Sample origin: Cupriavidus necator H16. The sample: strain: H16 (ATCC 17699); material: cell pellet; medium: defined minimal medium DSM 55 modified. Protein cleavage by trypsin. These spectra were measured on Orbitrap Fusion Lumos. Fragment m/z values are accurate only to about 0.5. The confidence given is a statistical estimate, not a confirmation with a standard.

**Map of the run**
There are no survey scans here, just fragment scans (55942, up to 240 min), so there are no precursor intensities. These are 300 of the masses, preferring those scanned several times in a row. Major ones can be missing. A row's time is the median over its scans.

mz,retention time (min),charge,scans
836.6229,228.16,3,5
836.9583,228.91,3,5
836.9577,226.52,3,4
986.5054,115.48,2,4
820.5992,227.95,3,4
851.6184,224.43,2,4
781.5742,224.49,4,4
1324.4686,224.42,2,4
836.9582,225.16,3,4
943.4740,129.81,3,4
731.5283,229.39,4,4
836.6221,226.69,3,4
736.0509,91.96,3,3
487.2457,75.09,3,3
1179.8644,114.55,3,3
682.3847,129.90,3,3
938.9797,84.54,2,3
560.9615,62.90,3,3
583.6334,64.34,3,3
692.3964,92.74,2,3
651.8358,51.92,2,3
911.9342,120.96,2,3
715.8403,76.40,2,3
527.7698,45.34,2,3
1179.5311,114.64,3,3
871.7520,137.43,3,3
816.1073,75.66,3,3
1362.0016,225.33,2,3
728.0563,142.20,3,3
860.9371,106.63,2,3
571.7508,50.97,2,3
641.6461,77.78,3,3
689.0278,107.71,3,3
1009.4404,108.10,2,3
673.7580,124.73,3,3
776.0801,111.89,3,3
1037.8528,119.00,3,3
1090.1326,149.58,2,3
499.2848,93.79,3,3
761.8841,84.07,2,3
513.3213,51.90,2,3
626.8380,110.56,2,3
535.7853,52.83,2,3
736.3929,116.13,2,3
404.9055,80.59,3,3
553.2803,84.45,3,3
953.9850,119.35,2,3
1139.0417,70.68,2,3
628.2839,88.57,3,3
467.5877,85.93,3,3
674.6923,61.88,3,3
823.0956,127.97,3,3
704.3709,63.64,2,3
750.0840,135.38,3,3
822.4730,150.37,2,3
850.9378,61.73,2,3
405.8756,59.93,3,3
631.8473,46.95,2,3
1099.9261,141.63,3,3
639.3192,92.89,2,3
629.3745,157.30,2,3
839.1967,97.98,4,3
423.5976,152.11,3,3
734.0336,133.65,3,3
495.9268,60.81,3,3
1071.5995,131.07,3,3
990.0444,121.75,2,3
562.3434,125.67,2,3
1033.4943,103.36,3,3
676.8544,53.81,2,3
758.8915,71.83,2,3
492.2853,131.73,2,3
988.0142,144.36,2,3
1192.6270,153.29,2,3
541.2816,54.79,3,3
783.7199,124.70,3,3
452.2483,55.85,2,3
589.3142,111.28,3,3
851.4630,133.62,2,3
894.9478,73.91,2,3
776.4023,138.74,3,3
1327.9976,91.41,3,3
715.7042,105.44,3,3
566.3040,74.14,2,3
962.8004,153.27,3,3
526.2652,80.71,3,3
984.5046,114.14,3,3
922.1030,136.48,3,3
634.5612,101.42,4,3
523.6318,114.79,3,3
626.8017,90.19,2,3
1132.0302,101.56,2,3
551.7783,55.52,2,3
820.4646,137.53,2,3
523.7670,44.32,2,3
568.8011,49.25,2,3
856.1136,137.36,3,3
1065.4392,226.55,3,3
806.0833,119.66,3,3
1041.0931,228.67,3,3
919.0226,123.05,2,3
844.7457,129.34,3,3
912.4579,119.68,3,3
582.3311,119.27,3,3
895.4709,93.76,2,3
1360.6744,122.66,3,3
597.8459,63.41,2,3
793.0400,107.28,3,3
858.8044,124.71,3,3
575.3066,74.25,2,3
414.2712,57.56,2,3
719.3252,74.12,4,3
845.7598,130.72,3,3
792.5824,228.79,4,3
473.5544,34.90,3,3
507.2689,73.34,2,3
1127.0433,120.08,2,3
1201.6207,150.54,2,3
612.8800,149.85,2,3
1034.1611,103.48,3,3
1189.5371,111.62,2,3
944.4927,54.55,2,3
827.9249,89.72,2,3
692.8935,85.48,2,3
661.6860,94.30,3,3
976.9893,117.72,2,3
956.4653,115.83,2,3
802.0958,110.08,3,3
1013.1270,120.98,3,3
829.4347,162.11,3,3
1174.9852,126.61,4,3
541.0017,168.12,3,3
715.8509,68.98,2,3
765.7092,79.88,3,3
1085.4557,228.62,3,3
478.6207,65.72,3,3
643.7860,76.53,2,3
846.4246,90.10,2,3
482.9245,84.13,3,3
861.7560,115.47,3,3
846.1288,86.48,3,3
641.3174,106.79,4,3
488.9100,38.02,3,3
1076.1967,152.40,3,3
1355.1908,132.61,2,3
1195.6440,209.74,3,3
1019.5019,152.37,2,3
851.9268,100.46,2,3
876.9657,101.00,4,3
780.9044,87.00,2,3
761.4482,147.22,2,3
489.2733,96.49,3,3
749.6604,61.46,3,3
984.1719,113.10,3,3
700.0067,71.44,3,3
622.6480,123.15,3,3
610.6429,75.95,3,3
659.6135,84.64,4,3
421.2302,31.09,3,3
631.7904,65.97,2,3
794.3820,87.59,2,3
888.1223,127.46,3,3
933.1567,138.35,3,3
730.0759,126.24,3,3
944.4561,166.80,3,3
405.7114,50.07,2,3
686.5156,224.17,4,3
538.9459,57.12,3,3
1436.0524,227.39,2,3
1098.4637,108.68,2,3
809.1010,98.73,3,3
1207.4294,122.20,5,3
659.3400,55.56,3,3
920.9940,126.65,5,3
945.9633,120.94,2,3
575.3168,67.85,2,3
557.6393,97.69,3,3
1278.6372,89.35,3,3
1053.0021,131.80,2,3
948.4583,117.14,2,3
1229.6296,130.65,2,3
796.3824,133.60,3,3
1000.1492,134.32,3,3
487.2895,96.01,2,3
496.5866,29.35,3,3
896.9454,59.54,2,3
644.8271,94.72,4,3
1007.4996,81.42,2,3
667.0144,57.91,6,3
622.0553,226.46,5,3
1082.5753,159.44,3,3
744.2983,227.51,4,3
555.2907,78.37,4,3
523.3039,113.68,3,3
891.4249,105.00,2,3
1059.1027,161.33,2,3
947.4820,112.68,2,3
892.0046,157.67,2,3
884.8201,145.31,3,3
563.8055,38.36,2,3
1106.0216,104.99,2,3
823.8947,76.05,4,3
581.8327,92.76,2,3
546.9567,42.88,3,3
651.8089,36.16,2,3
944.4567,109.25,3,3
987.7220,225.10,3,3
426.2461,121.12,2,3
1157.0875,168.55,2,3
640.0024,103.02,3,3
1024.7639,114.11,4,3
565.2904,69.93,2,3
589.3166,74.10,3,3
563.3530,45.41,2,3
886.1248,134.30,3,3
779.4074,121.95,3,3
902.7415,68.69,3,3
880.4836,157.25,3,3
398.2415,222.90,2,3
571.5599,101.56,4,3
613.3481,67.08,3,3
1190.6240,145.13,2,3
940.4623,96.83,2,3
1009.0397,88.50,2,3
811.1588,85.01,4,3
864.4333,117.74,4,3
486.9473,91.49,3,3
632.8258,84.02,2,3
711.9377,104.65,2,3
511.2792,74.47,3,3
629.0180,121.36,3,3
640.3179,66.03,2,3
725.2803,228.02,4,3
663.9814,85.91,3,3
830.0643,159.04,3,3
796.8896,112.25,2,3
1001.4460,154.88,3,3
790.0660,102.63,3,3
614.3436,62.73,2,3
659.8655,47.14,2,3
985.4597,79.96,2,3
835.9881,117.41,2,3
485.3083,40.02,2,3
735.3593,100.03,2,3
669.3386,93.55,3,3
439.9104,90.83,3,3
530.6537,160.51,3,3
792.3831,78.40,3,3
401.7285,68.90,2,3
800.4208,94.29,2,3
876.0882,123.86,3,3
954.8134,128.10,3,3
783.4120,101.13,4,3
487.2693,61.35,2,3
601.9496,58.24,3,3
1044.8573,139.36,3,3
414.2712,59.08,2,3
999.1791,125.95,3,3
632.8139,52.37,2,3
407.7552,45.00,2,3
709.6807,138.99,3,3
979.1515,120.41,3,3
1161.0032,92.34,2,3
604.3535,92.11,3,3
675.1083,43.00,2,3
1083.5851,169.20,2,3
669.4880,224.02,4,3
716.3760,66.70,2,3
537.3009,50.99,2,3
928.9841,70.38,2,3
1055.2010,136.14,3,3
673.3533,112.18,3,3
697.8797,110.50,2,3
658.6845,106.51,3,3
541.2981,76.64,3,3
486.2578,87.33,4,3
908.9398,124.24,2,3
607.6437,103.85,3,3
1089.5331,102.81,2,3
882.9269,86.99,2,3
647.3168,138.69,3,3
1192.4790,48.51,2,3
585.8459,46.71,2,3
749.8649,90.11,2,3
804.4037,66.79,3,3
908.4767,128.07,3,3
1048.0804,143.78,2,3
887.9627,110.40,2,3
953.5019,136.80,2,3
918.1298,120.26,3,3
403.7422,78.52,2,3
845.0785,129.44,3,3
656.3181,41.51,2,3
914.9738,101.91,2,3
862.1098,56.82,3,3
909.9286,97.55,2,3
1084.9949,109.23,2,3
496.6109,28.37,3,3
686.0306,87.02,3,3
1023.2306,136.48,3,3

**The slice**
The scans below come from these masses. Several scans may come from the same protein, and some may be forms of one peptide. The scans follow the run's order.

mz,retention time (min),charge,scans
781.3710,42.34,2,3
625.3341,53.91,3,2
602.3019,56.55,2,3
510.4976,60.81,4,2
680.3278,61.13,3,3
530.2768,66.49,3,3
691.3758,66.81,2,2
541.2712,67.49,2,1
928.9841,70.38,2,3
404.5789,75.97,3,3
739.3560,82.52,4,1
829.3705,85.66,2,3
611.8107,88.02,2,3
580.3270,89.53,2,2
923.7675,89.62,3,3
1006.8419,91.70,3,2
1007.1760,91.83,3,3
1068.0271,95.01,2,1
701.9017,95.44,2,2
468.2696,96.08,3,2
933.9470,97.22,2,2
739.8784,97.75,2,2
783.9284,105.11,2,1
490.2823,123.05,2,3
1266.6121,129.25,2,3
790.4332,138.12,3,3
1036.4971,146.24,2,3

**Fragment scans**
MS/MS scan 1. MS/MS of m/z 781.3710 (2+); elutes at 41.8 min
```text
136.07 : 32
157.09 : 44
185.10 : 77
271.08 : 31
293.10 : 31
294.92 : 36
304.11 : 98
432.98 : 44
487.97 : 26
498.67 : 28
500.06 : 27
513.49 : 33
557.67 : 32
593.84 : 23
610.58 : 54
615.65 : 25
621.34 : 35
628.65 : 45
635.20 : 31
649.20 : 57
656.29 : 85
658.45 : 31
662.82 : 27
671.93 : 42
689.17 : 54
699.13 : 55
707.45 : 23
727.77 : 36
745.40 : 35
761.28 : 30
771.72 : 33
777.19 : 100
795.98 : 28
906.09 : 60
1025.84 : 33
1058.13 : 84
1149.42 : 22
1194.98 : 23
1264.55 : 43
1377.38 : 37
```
Sequence: AIIDDQEKSEEER
Estimated confidence: 99%
From: Small ribosomal subunit protein uS14 (rpsN, Q0K632)
Marked peaks: a2 (157.09), b2 (185.10), y2 (304.11), y3 (432.98), a5 (500.06), y5 (649.20), b6 (656.29), y11²⁺ (689.17), y6 (777.19), y7 (906.09), y9 (1149.42), y10 (1264.55), y11 (1377.38)

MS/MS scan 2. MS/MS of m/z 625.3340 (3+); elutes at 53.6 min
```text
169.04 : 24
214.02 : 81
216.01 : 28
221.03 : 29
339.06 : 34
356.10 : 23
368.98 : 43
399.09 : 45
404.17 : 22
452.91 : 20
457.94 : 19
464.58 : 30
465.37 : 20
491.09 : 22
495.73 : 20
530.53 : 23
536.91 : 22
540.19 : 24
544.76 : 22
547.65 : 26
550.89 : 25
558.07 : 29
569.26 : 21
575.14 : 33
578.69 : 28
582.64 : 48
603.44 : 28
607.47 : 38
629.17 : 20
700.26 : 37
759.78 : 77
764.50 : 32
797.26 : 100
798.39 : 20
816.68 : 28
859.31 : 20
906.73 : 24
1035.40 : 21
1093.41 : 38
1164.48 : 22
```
Sequence: QLNPDAAAPAKPAAPAGTGR
Estimated confidence: 90%
From: TPR repeat (H16_A1220, Q0KCB0)
Marked peaks: a2 or y2-H2O (214.02), b3-NH3 (339.06), b3 (356.10), y9²⁺ (399.09), y6-H2O (540.19), y12²⁺ (547.65), y6 (558.07), b12-H2O²⁺ (578.69), y13²⁺ or y19³⁺ (582.64), y7 (629.17), y8 (700.26), y17²⁺ (759.78), y9 (797.26), y9+i (798.39), y18²⁺ (816.68), y12 (1093.41), y13 (1164.48)

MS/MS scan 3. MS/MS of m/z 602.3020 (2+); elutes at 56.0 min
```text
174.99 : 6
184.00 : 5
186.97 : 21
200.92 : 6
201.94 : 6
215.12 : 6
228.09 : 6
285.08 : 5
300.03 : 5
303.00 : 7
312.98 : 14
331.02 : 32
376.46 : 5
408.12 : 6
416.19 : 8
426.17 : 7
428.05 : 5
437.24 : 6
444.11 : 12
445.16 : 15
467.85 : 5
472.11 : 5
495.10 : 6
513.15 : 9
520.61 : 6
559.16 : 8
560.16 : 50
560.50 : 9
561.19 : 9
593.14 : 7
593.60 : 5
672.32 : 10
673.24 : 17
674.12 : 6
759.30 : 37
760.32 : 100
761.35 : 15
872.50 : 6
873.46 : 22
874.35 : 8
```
Sequence: SAEVGTVDQAAR
Estimated confidence: 90%
From: Peptidase U35 phage prohead HK97 (CNECB9_1190025, A0A1K0I9R1)
Marked peaks: y1 (174.99), y2-H2O (228.09), y3-NH3 (300.03), a5 (416.19), b5-H2O (426.17), b5 (444.11), y4 (445.16), y11²⁺ (559.16), y5 (560.16), b8 (759.30), y7 (760.32), y7+i (761.35)

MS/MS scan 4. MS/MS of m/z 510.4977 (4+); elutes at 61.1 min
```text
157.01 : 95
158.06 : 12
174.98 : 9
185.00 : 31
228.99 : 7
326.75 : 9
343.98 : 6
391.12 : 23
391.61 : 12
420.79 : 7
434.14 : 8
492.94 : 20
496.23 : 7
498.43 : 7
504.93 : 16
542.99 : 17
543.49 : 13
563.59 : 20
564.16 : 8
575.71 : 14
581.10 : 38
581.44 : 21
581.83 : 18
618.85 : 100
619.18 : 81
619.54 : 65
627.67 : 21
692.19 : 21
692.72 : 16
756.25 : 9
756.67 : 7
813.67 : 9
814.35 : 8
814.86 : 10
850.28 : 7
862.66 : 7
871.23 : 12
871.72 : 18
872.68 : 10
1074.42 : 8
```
Sequence: AIIDDQEKSEEERYSAR
Estimated confidence: 99%
From: Small ribosomal subunit protein uS14 (rpsN, Q0K632)
Marked peaks: a2 or y1-H2O (157.01), y1 (174.98), b2 (185.00), y2-NH3 (228.99), y5²⁺ (326.75), y6²⁺ (391.12), y4 (496.23), y12³⁺ (504.93), y13³⁺ (542.99), y14³⁺ (581.44), y15³⁺ (619.18), y10²⁺ (627.67), y11²⁺ (692.19), y12²⁺ (756.25), y13²⁺ (813.67), y14-H2O²⁺ (862.66), y14²⁺ (871.72)

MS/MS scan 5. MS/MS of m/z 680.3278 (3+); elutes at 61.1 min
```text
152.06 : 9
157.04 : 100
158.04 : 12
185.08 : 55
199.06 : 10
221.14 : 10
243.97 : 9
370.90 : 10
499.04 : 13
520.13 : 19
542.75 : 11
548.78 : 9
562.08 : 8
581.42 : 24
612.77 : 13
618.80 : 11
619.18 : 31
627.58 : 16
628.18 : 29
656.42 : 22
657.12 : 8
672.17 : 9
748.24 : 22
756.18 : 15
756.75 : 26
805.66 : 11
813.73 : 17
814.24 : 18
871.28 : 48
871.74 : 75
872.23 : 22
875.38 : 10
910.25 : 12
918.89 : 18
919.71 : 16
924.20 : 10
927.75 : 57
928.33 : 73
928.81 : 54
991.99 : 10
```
The same neutral mass as scan 4, in a different charge state and at about the same time. Recurring here: that scan's b2, y10²⁺, y12²⁺, y14²⁺, y14³⁺ and y15³⁺.
Sequence: AIIDDQEKSEEERYSAR
Estimated confidence: 99%
From: Small ribosomal subunit protein uS14 (rpsN, Q0K632)
Marked peaks: a2 or y1-H2O (157.04), b2 (185.08), y8²⁺ (520.13), y14³⁺ (581.42), y15³⁺ (619.18), y10²⁺ (627.58), b6 (656.42), y12²⁺ (756.75), y13²⁺ (814.24), y14²⁺ (871.74), y7 (910.25), y15-H2O²⁺ (918.89), y15²⁺ (928.33)

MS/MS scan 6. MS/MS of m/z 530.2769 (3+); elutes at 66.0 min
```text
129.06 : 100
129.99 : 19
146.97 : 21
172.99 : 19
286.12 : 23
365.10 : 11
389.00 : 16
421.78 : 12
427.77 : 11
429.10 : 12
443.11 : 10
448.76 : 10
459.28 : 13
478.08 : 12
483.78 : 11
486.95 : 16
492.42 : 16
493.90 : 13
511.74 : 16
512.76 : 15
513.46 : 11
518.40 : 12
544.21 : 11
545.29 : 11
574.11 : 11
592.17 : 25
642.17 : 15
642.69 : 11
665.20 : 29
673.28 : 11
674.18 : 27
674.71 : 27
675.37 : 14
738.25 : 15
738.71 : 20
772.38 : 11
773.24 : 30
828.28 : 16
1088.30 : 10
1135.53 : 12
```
Sequence: LKEGM[Oxidation]DAVHNFALK
Estimated confidence: 99%
From: Cytochrome c5 family protein (H16_A3614, Q0K5Q0)
Marked peaks: y1-H2O (129.06), y1 (146.97), b8-H2O²⁺ (421.78), y4 (478.08), y5-H2O (574.11), y5 (592.17), b12²⁺ or y12-H2O²⁺ (665.20), y12²⁺ (674.18), y13²⁺ (738.71), y7 (828.28)

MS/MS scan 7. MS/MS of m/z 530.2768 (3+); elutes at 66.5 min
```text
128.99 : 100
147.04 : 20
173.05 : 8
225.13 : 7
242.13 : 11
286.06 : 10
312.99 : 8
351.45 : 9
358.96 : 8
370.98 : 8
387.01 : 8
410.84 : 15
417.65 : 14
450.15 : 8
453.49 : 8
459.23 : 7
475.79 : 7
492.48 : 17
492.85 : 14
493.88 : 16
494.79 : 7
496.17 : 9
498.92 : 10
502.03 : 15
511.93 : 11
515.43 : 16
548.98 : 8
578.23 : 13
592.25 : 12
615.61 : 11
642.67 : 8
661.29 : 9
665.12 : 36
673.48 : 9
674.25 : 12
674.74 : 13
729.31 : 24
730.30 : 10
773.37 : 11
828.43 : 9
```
Same precursor as scan 6. Recurring here: scan 6's y1, y5 and y7.
Sequence: LKEGM[Oxidation]DAVHNFALK
Estimated confidence: 99%
From: Cytochrome c5 family protein (H16_A3614, Q0K5Q0)
Marked peaks: y1-H2O (128.99), y1 (147.04), b2-NH3 (225.13), b2 (242.13), b3 (370.98), y13³⁺ (492.85), y5 (592.25), b12²⁺ (665.12), y12²⁺ (674.74), y6 (729.31), y6+i (730.30), y7 (828.43)

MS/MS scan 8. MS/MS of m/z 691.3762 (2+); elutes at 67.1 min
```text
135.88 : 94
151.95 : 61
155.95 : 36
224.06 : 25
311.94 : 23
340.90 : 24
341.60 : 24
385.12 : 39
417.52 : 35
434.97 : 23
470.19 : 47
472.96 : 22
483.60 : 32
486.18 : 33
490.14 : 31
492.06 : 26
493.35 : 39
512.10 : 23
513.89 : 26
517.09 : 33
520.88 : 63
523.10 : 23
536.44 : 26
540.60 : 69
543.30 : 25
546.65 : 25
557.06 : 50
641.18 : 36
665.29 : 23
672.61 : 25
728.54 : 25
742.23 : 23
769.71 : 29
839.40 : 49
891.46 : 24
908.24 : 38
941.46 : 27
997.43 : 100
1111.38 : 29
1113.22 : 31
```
Sequence: GTIITGPTPGRAPGS
Estimated confidence: 90%
From: LPS export ABC transporter periplasmic protein LptC (lptC, Q0KEN1)
Marked peaks: b4 (385.12), y5-NH3 (470.19), b5 (486.18), b6 (543.30), y7 (641.18), y8 (742.23), y9 (839.40), y11 (997.43)

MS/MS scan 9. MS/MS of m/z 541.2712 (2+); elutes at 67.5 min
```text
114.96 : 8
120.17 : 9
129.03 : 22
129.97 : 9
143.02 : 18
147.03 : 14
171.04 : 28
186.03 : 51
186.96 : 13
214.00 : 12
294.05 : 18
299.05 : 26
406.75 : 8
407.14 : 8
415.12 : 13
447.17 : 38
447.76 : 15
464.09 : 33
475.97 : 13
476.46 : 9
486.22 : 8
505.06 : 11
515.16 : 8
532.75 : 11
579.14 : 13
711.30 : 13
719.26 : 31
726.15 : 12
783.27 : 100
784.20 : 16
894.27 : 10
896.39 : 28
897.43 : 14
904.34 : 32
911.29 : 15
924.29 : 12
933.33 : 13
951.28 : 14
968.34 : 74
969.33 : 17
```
Sequence: IGQGFDGLM[Oxidation]K
Estimated confidence: 99%
From: Cytochrome c5 family protein (H16_A3614, Q0K5Q0)
Marked peaks: y1-H2O (129.03), a2 (143.02), y1 (147.03), b2 (171.04), y2 (294.05), b3 (299.05), y3 (407.14), y4-NH3 or y8-H2O²⁺ (447.17), y4 (464.09), b5-NH3 (486.22), y5 (579.14), y6 (726.15), y7 (783.27), y7+i (784.20), y8-NH3 (894.27), y8 (911.29), y9 (968.34), y9+i (969.33)

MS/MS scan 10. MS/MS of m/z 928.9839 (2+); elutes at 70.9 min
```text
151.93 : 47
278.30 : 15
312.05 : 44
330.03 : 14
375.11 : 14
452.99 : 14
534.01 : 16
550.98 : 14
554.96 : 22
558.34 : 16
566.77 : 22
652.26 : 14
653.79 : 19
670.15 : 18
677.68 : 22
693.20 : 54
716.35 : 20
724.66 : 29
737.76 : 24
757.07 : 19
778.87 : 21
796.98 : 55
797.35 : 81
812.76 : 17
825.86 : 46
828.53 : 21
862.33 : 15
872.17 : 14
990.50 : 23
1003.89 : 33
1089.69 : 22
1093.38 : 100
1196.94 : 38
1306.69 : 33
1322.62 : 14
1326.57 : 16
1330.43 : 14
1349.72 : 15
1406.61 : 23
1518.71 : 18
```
Compared with scan 2, the neutral mass is about 17.03 Da lighter. The peaks in common include that scan's y6, y9 and y12.
Sequence: [Gln->pyro-Glu]-QLNPDAAAPAKPAAPAGTGR
Estimated confidence: 90%
From: TPR repeat (H16_A1220, Q0KCB0)
Marked peaks: b5-NH3 (534.01), y6 (558.34), y15²⁺ (653.79), b7 (693.20), y9 (797.35), y12 (1093.38), y15 (1306.69), y17 (1518.71)

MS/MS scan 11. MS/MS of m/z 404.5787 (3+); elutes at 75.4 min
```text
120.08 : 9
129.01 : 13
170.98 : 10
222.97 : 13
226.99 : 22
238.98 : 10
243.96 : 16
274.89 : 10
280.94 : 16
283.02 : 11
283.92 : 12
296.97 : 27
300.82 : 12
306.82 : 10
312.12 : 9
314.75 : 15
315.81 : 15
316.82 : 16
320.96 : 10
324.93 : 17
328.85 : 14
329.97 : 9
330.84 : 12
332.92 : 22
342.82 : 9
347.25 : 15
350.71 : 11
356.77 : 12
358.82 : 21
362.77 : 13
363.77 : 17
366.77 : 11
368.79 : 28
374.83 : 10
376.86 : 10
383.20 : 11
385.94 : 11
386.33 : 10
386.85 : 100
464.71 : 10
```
Sequence: VALGVLVDRGGR
Estimated confidence: 98%
From: Bifunctional pyr operon transcriptional regulator/uracil phosphoribosyltransferase PyrR (pyrR, Q0K7N1)
Marked peaks: y7²⁺ (386.85)

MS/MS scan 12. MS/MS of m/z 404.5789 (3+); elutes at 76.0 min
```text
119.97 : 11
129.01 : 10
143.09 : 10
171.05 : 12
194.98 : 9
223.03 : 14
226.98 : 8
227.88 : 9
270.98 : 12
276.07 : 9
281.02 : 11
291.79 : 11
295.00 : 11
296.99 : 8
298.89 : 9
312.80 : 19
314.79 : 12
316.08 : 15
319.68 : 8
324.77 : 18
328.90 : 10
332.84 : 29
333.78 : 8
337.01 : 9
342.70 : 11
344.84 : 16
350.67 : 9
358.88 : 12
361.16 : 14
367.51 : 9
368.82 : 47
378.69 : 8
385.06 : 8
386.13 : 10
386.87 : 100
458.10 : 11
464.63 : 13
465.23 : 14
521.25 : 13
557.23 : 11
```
Sequence: VALGVLVDRGGR
Estimated confidence: 99%
From: Bifunctional pyr operon transcriptional regulator/uracil phosphoribosyltransferase PyrR (pyrR, Q0K7N1)
Marked peaks: b2 (171.05), y7²⁺ (386.87), y10²⁺ (521.25)

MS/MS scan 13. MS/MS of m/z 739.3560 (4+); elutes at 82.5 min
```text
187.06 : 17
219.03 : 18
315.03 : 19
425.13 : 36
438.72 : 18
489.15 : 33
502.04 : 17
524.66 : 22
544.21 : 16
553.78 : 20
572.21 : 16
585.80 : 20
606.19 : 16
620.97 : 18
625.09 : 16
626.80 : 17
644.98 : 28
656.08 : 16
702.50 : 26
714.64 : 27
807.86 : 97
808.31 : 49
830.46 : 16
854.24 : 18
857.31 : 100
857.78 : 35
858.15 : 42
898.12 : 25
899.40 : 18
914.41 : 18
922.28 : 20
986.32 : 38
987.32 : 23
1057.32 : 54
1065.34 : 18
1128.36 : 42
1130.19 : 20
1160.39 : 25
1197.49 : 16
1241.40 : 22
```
Sequence: GKGVM[Oxidation]PPKGGYAGPDADVIAASDYM[Oxidation]ANAAK
Estimated confidence: 90%
From: Cytochrome c5 family protein (H16_A3614, Q0K5Q0)
Marked peaks: b5 (489.15), b15²⁺ (714.64), b17²⁺ (807.86), b18²⁺ (857.31), y18²⁺ (898.12), y8 (899.40), b19²⁺ (914.41), y9 (986.32), y9+i (987.32), y10 (1057.32), y11 (1128.36), y12 (1241.40)

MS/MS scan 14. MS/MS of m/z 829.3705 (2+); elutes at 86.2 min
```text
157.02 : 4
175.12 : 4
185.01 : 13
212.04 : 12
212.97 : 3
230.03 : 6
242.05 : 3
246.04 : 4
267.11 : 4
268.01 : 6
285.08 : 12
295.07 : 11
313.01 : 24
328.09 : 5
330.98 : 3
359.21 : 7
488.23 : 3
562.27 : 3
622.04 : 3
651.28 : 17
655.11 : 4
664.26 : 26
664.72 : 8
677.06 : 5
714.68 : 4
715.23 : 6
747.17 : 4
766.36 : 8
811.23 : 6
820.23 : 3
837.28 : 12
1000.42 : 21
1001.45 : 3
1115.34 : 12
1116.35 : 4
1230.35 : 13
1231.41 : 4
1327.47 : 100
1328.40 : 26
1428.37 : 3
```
Sequence: AGTTPDDYADYELAR
Estimated confidence: 99%
From: Cytochrome c5 family protein (H16_A3614, Q0K5Q0)
Marked peaks: y1-H2O (157.02), y1 (175.12), b3-H2O (212.04), b3 (230.03), y2 (246.04), b4-H2O (313.01), b4 (330.98), y3 (359.21), y4 (488.23), y5 (651.28), y11²⁺ (664.26), y12²⁺ (715.23), y6 (766.36), y7 (837.28), y8 (1000.42), y8+i (1001.45), y9 (1115.34), y9+i (1116.35), y10 (1230.35), y10+i (1231.41), y11 (1327.47), y11+i (1328.40)

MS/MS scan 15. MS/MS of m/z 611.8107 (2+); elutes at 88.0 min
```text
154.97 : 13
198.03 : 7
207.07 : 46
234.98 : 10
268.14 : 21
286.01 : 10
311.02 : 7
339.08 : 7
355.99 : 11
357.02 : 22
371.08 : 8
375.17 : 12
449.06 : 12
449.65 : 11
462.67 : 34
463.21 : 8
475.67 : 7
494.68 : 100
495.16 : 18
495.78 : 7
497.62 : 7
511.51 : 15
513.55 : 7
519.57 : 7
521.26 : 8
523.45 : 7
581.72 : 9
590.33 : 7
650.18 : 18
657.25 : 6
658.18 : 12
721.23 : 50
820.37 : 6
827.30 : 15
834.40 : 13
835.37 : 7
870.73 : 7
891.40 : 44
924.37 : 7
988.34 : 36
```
Sequence: SFPGLAGM[Oxidation]DLAK
Estimated confidence: 90%
From: Carbamoyl phosphate synthase small chain (carA, Q0K8X8)
Marked peaks: a2 (207.07), b2 (234.98), b4-H2O (371.08), y10²⁺ (494.68), y6 (650.18), y7 (721.23), y8 (834.40), y8+i (835.37), y9 (891.40), y10 (988.34)

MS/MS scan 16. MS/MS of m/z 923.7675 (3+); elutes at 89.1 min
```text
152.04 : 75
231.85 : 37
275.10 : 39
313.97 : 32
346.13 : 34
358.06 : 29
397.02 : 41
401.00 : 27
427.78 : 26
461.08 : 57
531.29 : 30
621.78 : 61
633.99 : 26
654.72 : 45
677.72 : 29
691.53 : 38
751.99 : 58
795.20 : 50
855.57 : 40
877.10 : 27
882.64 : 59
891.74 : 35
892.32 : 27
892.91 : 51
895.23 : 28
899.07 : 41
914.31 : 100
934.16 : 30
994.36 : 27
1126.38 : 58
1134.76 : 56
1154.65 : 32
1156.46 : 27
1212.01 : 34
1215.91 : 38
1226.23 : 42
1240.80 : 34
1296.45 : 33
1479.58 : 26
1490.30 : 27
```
Sequence: GVM[Oxidation]PPKGGYAGPDADVIAASDYM[Oxidation]ANAAK
Estimated confidence: 90%
From: Cytochrome c5 family protein (H16_A3614, Q0K5Q0)
Marked peaks: b6²⁺ (313.97), b4 (401.00), b19²⁺ (892.91), y19²⁺ (934.16)

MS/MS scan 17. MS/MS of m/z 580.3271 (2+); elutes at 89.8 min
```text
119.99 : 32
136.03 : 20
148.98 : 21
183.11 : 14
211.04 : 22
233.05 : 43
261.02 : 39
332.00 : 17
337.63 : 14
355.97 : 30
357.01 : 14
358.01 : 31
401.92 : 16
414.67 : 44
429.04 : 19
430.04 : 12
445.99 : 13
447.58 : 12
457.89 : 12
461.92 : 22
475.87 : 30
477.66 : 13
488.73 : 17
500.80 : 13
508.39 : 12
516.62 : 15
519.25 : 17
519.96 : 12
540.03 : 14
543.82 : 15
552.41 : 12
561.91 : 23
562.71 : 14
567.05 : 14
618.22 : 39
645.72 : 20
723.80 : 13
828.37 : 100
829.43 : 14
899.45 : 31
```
Sequence: FLAPLVSGEAR
Estimated confidence: 99%
From: Acyl-CoA dehydrogenase (H16_B1826, Q0K066)
Marked peaks: a2 (233.05), b2 (261.02), b3 (332.00), y8²⁺ (414.67), b4 (429.04), y5 (519.25), y6 (618.22), y8 (828.37), y8+i (829.43), y9 (899.45)

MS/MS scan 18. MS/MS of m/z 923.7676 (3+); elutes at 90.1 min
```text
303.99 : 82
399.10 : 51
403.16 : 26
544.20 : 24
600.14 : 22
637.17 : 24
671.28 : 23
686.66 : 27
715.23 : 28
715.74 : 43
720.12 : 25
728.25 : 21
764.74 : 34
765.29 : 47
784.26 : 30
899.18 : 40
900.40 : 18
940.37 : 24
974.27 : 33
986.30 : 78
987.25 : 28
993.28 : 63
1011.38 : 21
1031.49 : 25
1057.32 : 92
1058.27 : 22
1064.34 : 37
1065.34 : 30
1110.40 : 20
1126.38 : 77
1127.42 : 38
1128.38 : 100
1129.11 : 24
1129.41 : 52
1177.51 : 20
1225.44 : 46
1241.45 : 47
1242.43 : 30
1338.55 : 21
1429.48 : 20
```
Against scan 13, the neutral mass is about 185.11 Da lighter. Recurring here: scan 13's y8, y9, y10 and y12. Shifted by that mass, divided by the ion's charge: scan 13's b5 to 303.99 (b3 here), b17²⁺ to 715.74 (b15²⁺ here).
Sequence: GVM[Oxidation]PPKGGYAGPDADVIAASDYM[Oxidation]ANAAK
Estimated confidence: 90%
From: Cytochrome c5 family protein (H16_A3614, Q0K5Q0)
Marked peaks: b3 (303.99), y4 (403.16), b15²⁺ (715.74), y14²⁺ (728.25), b16²⁺ (765.29), y7 (784.26), y8 (899.18), b10 (974.27), y9 (986.30), y9+i (987.25), b21²⁺ (993.28), b11 (1031.49), y10 (1057.32), y10+i (1058.27), b12-H2O or y11-H2O (1110.40), y11 or b12 (1128.38), b13-H2O (1225.44), y12 (1241.45), y12+i (1242.43), b15 (1429.48)

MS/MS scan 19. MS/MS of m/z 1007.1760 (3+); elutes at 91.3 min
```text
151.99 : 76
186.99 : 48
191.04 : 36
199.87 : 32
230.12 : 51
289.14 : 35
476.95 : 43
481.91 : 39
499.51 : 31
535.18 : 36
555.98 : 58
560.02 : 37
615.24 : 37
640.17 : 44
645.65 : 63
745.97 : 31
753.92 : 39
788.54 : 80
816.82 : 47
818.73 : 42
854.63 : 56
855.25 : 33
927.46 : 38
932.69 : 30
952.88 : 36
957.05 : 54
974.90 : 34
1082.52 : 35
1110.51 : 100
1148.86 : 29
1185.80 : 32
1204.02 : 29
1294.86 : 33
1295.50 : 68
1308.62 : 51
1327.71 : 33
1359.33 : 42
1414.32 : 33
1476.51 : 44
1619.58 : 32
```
Sequence: NDAEALDAGEEIVSAPKPAAAAAAADKPAQR as its M+1 isotope
Estimated confidence: 65%
From: Hypothetical membrane associated protein (H16_A2609, Q0K8I0), if the peptide is right
Marked peaks: b2 (230.12), y9 (927.46), y20²⁺ (952.88), b23²⁺ (1082.52), y23²⁺ (1110.51), y27²⁺ (1295.50), y14 (1308.62), b13 (1327.71)

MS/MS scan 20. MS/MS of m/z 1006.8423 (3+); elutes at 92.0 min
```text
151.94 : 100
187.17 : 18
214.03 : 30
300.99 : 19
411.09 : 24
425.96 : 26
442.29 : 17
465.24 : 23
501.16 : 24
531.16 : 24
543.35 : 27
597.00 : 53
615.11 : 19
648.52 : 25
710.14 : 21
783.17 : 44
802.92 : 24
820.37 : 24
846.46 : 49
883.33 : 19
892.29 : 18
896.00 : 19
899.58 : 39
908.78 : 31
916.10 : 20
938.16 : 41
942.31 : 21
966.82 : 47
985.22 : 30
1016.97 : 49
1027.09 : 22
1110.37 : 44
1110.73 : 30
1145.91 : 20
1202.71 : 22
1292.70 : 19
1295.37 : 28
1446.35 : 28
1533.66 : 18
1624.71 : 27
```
Sequence: NDAEALDAGEEIVSAPKPAAAAAAADKPAQR
Estimated confidence: 90%
From: Hypothetical membrane associated protein (H16_A2609, Q0K8I0)
Marked peaks: b3 (300.99), b5 (501.16), b12²⁺ (615.11), y15-H2O²⁺ (710.14), b16-H2O²⁺ or b8-NH3 (783.17), y17²⁺ (802.92), y18²⁺ (846.46), y21²⁺ (1016.97), y23²⁺ (1110.37), y24²⁺ (1145.91), y27²⁺ (1295.37), y16 (1533.66)

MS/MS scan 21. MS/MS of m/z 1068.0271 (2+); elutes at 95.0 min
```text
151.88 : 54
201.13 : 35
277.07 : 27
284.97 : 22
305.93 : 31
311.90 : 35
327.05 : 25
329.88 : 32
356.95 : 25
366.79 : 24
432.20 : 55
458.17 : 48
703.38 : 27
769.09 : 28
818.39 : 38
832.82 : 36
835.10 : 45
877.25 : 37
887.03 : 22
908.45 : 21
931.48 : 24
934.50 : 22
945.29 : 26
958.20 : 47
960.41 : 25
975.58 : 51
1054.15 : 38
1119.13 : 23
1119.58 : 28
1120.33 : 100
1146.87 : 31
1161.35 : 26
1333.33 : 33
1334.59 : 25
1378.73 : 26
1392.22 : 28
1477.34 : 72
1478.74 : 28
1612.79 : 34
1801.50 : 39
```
Sequence: VTLQDTGSTLQDETVDSAVR
Estimated confidence: 90%
From: Phenylalanine--tRNA ligase beta subunit (pheT, Q0KBY8)
Marked peaks: b2 (201.13), y3-H2O (327.05), y4 (432.20), y10 (1119.58), y12 (1333.33), y14 (1477.34)

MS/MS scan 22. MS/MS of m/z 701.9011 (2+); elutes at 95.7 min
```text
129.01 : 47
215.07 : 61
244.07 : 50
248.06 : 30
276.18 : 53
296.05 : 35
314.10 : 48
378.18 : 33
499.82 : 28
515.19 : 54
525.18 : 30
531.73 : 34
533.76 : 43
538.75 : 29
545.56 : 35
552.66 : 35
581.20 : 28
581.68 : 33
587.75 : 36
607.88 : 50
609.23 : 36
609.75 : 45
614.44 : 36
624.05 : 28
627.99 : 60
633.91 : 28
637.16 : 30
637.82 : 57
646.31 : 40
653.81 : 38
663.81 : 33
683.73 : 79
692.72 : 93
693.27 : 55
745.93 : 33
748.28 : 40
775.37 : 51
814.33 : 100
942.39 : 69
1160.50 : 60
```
Sequence: EIAFKGEIPGLTK
Estimated confidence: 99%
From: Small ribosomal subunit protein uS14 (rpsN, Q0K632)
Marked peaks: y1-H2O (129.01), a2 (215.07), y2 (248.06), b3-H2O (296.05), b3 (314.10), y5 (515.19), y10²⁺ (545.56), y11²⁺ (581.20), y12²⁺ (637.16), b6 (646.31), precursor-H2O²⁺ (692.72), b7 (775.37), y8 (814.33), y9 (942.39), y11 (1160.50)

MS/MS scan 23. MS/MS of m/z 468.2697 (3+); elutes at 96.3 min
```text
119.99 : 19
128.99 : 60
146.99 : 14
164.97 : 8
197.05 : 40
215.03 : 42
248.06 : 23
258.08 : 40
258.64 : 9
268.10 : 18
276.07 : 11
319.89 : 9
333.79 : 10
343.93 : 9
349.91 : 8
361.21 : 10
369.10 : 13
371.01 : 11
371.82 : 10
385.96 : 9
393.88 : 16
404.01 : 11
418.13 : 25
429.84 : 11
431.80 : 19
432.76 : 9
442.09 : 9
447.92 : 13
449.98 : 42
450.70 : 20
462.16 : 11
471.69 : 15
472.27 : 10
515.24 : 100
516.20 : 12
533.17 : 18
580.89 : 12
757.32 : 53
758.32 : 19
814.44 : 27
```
The same neutral mass as scan 22, in a different charge state. The peaks in common include that scan's y2, y5, y8 and y11²⁺.
Sequence: EIAFKGEIPGLTK
Estimated confidence: 99%
From: Small ribosomal subunit protein uS14 (rpsN, Q0K632)
Marked peaks: imm F (119.99), y1-H2O (128.99), y1 (146.99), a2 (215.03), y2 (248.06), y5²⁺ (258.08), y3 (361.21), y4 (418.13), y9²⁺ (471.69), y5 (515.24), y5+i (516.20), y11²⁺ (580.89), y7 (757.32), y7+i (758.32), y8 (814.44)

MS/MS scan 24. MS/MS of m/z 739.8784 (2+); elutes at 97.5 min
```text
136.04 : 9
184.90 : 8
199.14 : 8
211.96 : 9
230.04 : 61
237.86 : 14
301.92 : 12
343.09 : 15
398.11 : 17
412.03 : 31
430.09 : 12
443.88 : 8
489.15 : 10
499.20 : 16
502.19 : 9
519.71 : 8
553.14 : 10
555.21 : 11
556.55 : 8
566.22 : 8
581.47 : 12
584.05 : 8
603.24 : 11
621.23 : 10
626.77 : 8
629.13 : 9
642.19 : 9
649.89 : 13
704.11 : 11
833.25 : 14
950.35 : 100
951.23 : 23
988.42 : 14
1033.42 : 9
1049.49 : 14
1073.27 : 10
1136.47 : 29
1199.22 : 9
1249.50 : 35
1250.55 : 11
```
Sequence: TQISVPDAESLYR
Estimated confidence: 90%
From: Bifunctional pyr operon transcriptional regulator/uracil phosphoribosyltransferase PyrR (pyrR, Q0K7N1)
Marked peaks: imm Y (136.04), b2-H2O (211.96), b2 (230.04), b3 (343.09), b4-H2O (412.03), b4 (430.09), y8 (950.35), y8+i (951.23), y9 (1049.49), y10 (1136.47), y11 (1249.50), y11+i (1250.55)

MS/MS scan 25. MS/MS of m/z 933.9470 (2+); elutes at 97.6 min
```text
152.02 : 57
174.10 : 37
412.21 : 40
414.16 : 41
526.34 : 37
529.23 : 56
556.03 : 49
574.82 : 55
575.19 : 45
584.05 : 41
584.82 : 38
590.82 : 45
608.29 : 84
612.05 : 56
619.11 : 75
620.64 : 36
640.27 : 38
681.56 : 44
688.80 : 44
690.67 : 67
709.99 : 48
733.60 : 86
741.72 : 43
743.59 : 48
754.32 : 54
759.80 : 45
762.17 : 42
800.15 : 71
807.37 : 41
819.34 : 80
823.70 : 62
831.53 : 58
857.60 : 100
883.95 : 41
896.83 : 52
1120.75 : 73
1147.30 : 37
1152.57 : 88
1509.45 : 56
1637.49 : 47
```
Sequence: TQGAEGEVFEVTPPSYR
Estimated confidence: 90%
From: Phenylalanine--tRNA ligase beta subunit (pheT, Q0KBY8)
Marked peaks: y5 (619.11), y12²⁺ (690.67), y7 (819.34), b11 (1147.30), y13 (1509.45), y15 (1637.49)

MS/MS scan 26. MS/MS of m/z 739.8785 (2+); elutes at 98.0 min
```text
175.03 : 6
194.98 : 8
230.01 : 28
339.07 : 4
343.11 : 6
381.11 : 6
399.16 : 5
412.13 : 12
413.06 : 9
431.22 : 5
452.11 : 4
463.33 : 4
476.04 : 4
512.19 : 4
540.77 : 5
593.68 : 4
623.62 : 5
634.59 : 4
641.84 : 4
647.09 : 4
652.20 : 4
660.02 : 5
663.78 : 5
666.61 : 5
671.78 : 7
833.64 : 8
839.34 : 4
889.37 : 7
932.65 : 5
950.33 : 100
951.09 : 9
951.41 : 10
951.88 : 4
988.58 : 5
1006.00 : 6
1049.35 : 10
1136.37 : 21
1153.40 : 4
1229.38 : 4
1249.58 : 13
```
The same precursor as scan 24. The peaks in common include scan 24's b2, b3, y8, y9, y10 and y11.
Sequence: TQISVPDAESLYR
Estimated confidence: 90%
From: Bifunctional pyr operon transcriptional regulator/uracil phosphoribosyltransferase PyrR (pyrR, Q0K7N1)
Marked peaks: y1 (175.03), b2 (230.01), b3 (343.11), b4-H2O (412.13), b5-NH3 (512.19), y8 (950.33), y9 (1049.35), y10 (1136.37), y11 (1249.58)

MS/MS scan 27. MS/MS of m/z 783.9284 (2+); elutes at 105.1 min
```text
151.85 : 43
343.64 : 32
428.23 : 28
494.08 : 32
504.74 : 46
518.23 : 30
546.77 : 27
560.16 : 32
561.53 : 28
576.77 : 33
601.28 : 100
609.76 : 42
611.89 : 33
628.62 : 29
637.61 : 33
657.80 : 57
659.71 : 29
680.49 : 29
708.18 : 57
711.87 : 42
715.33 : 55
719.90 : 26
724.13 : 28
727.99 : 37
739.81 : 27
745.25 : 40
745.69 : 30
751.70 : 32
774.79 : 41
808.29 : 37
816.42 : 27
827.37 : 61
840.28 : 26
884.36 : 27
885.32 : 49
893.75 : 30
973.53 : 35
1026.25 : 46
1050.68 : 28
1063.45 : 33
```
Sequence: LLDQAQALIPEAER
Estimated confidence: 90%
From: Bifunctional pyr operon transcriptional regulator/uracil phosphoribosyltransferase PyrR (pyrR, Q0K7N1)
Marked peaks: y5 (601.28), precursor-H2O²⁺ (774.79), y7 (827.37), y9 (1026.25), b10 (1063.45)

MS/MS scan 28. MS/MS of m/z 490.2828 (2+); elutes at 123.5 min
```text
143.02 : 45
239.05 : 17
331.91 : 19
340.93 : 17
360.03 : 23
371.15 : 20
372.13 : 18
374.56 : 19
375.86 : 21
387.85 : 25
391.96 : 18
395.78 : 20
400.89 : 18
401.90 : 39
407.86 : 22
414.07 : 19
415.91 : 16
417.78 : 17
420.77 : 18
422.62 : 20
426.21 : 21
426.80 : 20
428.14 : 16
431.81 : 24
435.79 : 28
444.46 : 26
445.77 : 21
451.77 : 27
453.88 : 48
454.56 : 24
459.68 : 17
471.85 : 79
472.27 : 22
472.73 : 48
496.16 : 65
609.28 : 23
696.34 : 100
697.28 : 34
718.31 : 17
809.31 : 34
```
Sequence: GLLSLFSSR
Estimated confidence: 98%
From: Hypothetical membrane associated protein (H16_A2609, Q0K8I0)
Marked peaks: a2 (143.02), b4 (371.15), y4 (496.16), y5 (609.28), y6 (696.34), y6+i (697.28), b7 (718.31), y7 (809.31)

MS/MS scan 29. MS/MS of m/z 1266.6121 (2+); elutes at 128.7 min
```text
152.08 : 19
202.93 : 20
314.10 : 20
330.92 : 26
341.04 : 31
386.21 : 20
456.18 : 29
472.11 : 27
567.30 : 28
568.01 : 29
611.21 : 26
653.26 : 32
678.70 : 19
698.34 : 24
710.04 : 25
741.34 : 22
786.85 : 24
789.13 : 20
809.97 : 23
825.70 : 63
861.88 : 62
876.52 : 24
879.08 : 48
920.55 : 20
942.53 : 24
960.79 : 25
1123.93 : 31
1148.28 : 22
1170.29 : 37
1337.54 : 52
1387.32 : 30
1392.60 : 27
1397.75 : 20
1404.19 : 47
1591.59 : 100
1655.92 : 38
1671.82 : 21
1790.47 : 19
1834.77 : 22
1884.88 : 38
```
Sequence: SASLLLLDEPTSGLDPAAADDM[Oxidation]ASR
Estimated confidence: 90%
From: ABC transporter ATP-binding protein (H16_B2119, Q0JZC3)
Marked peaks: b4-H2O (341.04), b5 (472.11), b6-H2O (567.30), y13²⁺ (653.26), b7 (698.34), y6 (710.04), y16-H2O²⁺ (786.85), b9 (942.53), y14 (1392.60), b14 (1397.75), y18 (1834.77)

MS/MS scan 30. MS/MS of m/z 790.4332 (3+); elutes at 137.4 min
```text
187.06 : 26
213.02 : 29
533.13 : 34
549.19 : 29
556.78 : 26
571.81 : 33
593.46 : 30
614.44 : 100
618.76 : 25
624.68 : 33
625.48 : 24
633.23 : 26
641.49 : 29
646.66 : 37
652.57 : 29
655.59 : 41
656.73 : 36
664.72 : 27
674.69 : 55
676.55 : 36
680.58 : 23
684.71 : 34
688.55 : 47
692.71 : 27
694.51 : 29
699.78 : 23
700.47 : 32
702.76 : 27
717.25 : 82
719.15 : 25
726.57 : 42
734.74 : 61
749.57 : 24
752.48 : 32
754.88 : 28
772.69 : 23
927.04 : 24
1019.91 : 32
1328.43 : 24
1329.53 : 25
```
Sequence: no reliable match

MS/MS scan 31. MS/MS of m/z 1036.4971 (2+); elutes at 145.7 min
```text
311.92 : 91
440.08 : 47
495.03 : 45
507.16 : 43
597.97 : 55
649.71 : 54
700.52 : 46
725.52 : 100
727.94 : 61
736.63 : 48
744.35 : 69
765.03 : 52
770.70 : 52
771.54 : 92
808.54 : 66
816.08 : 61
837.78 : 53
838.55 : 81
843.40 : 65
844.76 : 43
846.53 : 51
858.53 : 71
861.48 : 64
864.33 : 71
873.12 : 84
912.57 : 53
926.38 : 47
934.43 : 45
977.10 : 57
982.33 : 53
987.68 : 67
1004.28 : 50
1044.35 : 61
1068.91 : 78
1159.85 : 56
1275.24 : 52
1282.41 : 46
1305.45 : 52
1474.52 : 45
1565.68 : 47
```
Sequence: [Gln->pyro-Glu]-QAADAGTAVLM[Oxidation]ATHDLFNAR
Estimated confidence: 60%
From: ABC transporter ATP-binding protein (H16_B2119, Q0JZC3), if the peptide is right
Marked peaks: b5 (440.08), y4 (507.16), y9 (1044.35), y13 (1474.52), b16 (1565.68)

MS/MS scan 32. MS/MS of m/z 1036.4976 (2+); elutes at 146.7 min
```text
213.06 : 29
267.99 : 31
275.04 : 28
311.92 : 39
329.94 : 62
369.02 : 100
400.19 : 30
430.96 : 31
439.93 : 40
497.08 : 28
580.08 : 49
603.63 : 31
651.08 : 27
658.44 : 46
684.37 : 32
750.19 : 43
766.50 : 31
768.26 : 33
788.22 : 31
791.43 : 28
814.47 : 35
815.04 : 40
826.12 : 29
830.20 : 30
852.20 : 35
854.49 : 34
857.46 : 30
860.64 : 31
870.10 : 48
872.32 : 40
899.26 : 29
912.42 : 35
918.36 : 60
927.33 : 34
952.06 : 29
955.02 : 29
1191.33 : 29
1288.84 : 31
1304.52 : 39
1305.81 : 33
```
Sequence: [Gln->pyro-Glu]-QAADAGTAVLM[Oxidation]ATHDLFNAR
Estimated confidence: 90%
From: ABC transporter ATP-binding protein (H16_B2119, Q0JZC3)
Marked peaks: b4 (369.02), b6 (497.08), b7-H2O (580.08), b8-H2O (651.08), b9-H2O (750.19), b9 (768.26), y14²⁺ (788.22), y7 (872.32), y10 (1191.33), y11 (1304.52)

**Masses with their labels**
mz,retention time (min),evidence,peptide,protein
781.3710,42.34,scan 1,AIIDDQEKSEEER,rpsN
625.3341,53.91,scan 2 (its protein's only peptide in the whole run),QLNPDAAAPAKPAAPAGTGR,TPR repeat (Q0KCB0) (rests on one peptide)
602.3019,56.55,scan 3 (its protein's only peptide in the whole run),SAEVGTVDQAAR,Peptidase U35 phage prohead HK97 (A0A1K0I9R1) (rests on one peptide)
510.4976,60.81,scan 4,AIIDDQEKSEEERYSAR,rpsN
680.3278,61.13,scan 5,AIIDDQEKSEEERYSAR,rpsN
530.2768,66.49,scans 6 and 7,LKEGM[Oxidation]DAVHNFALK,Cytochrome c5 family protein (Q0K5Q0)
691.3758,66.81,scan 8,GTIITGPTPGRAPGS,lptC
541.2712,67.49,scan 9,IGQGFDGLM[Oxidation]K,Cytochrome c5 family protein (Q0K5Q0)
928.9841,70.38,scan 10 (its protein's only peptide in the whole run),[Gln->pyro-Glu]-QLNPDAAAPAKPAAPAGTGR,TPR repeat (Q0KCB0) (rests on one peptide)
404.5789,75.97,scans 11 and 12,VALGVLVDRGGR,pyrR
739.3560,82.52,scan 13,GKGVM[Oxidation]PPKGGYAGPDADVIAASDYM[Oxidation]ANAAK,Cytochrome c5 family protein (Q0K5Q0)
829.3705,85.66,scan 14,AGTTPDDYADYELAR,Cytochrome c5 family protein (Q0K5Q0)
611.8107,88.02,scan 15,SFPGLAGM[Oxidation]DLAK,carA
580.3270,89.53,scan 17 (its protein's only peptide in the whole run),FLAPLVSGEAR,Acyl-CoA dehydrogenase (Q0K066) (rests on one peptide)
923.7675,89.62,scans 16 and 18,GVM[Oxidation]PPKGGYAGPDADVIAASDYM[Oxidation]ANAAK,Cytochrome c5 family protein (Q0K5Q0)
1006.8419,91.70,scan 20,NDAEALDAGEEIVSAPKPAAAAAAADKPAQR,Hypothetical membrane associated protein (Q0K8I0)
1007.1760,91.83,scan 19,NDAEALDAGEEIVSAPKPAAAAAAADKPAQR as its M+1 isotope (uncertain),"Hypothetical membrane associated protein (Q0K8I0), if the peptide is right"
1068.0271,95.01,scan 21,VTLQDTGSTLQDETVDSAVR,pheT
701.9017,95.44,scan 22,EIAFKGEIPGLTK,rpsN
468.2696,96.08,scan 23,EIAFKGEIPGLTK,rpsN
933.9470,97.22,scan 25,TQGAEGEVFEVTPPSYR,pheT
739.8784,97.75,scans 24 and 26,TQISVPDAESLYR,pyrR
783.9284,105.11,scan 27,LLDQAQALIPEAER,pyrR
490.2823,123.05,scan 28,GLLSLFSSR,Hypothetical membrane associated protein (Q0K8I0)
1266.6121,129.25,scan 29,SASLLLLDEPTSGLDPAAADDM[Oxidation]ASR,ABC transporter ATP-binding protein (Q0JZC3)
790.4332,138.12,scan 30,unknown,-
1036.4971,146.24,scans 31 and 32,[Gln->pyro-Glu]-QAADAGTAVLM[Oxidation]ATHDLFNAR,ABC transporter ATP-binding protein (Q0JZC3)

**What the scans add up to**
- Scans 1, 4, 5, 22 and 23: 3 peptides of Small ribosomal subunit protein uS14 (rpsN, Q0K632). These scans cover residues 29-45 and 86-98 of its 101 residues.
- Scans 6, 7, 9, 13, 14, 16 and 18: 5 peptides of Cytochrome c5 family protein (H16_A3614, Q0K5Q0). These scans cover residues 116-125, 138-152 and 254-297 of its 297 residues.
- Scans 11, 12, 24, 26 and 27: 3 peptides of Bifunctional pyr operon transcriptional regulator/uracil phosphoribosyltransferase PyrR (pyrR, Q0K7N1). These scans cover residues 2-14, 16-29 and 121-132 of its 178 residues.
- Scans 20 and 28: 2 peptides of Hypothetical membrane associated protein (H16_A2609, Q0K8I0). These scans cover residues 20-28 and 142-172 of its 258 residues. Scan 19 may belong here too.
- Scans 21 and 25: 2 peptides of Phenylalanine--tRNA ligase beta subunit (pheT, Q0KBY8). These scans cover residues 445-461 and 780-799 of its 815 residues.
- Scans 29 and 32: 2 peptides of ABC transporter ATP-binding protein (H16_B2119, Q0JZC3). These scans cover residues 149-173 and 176-195 of its 238 residues. Scan 31 may belong here too.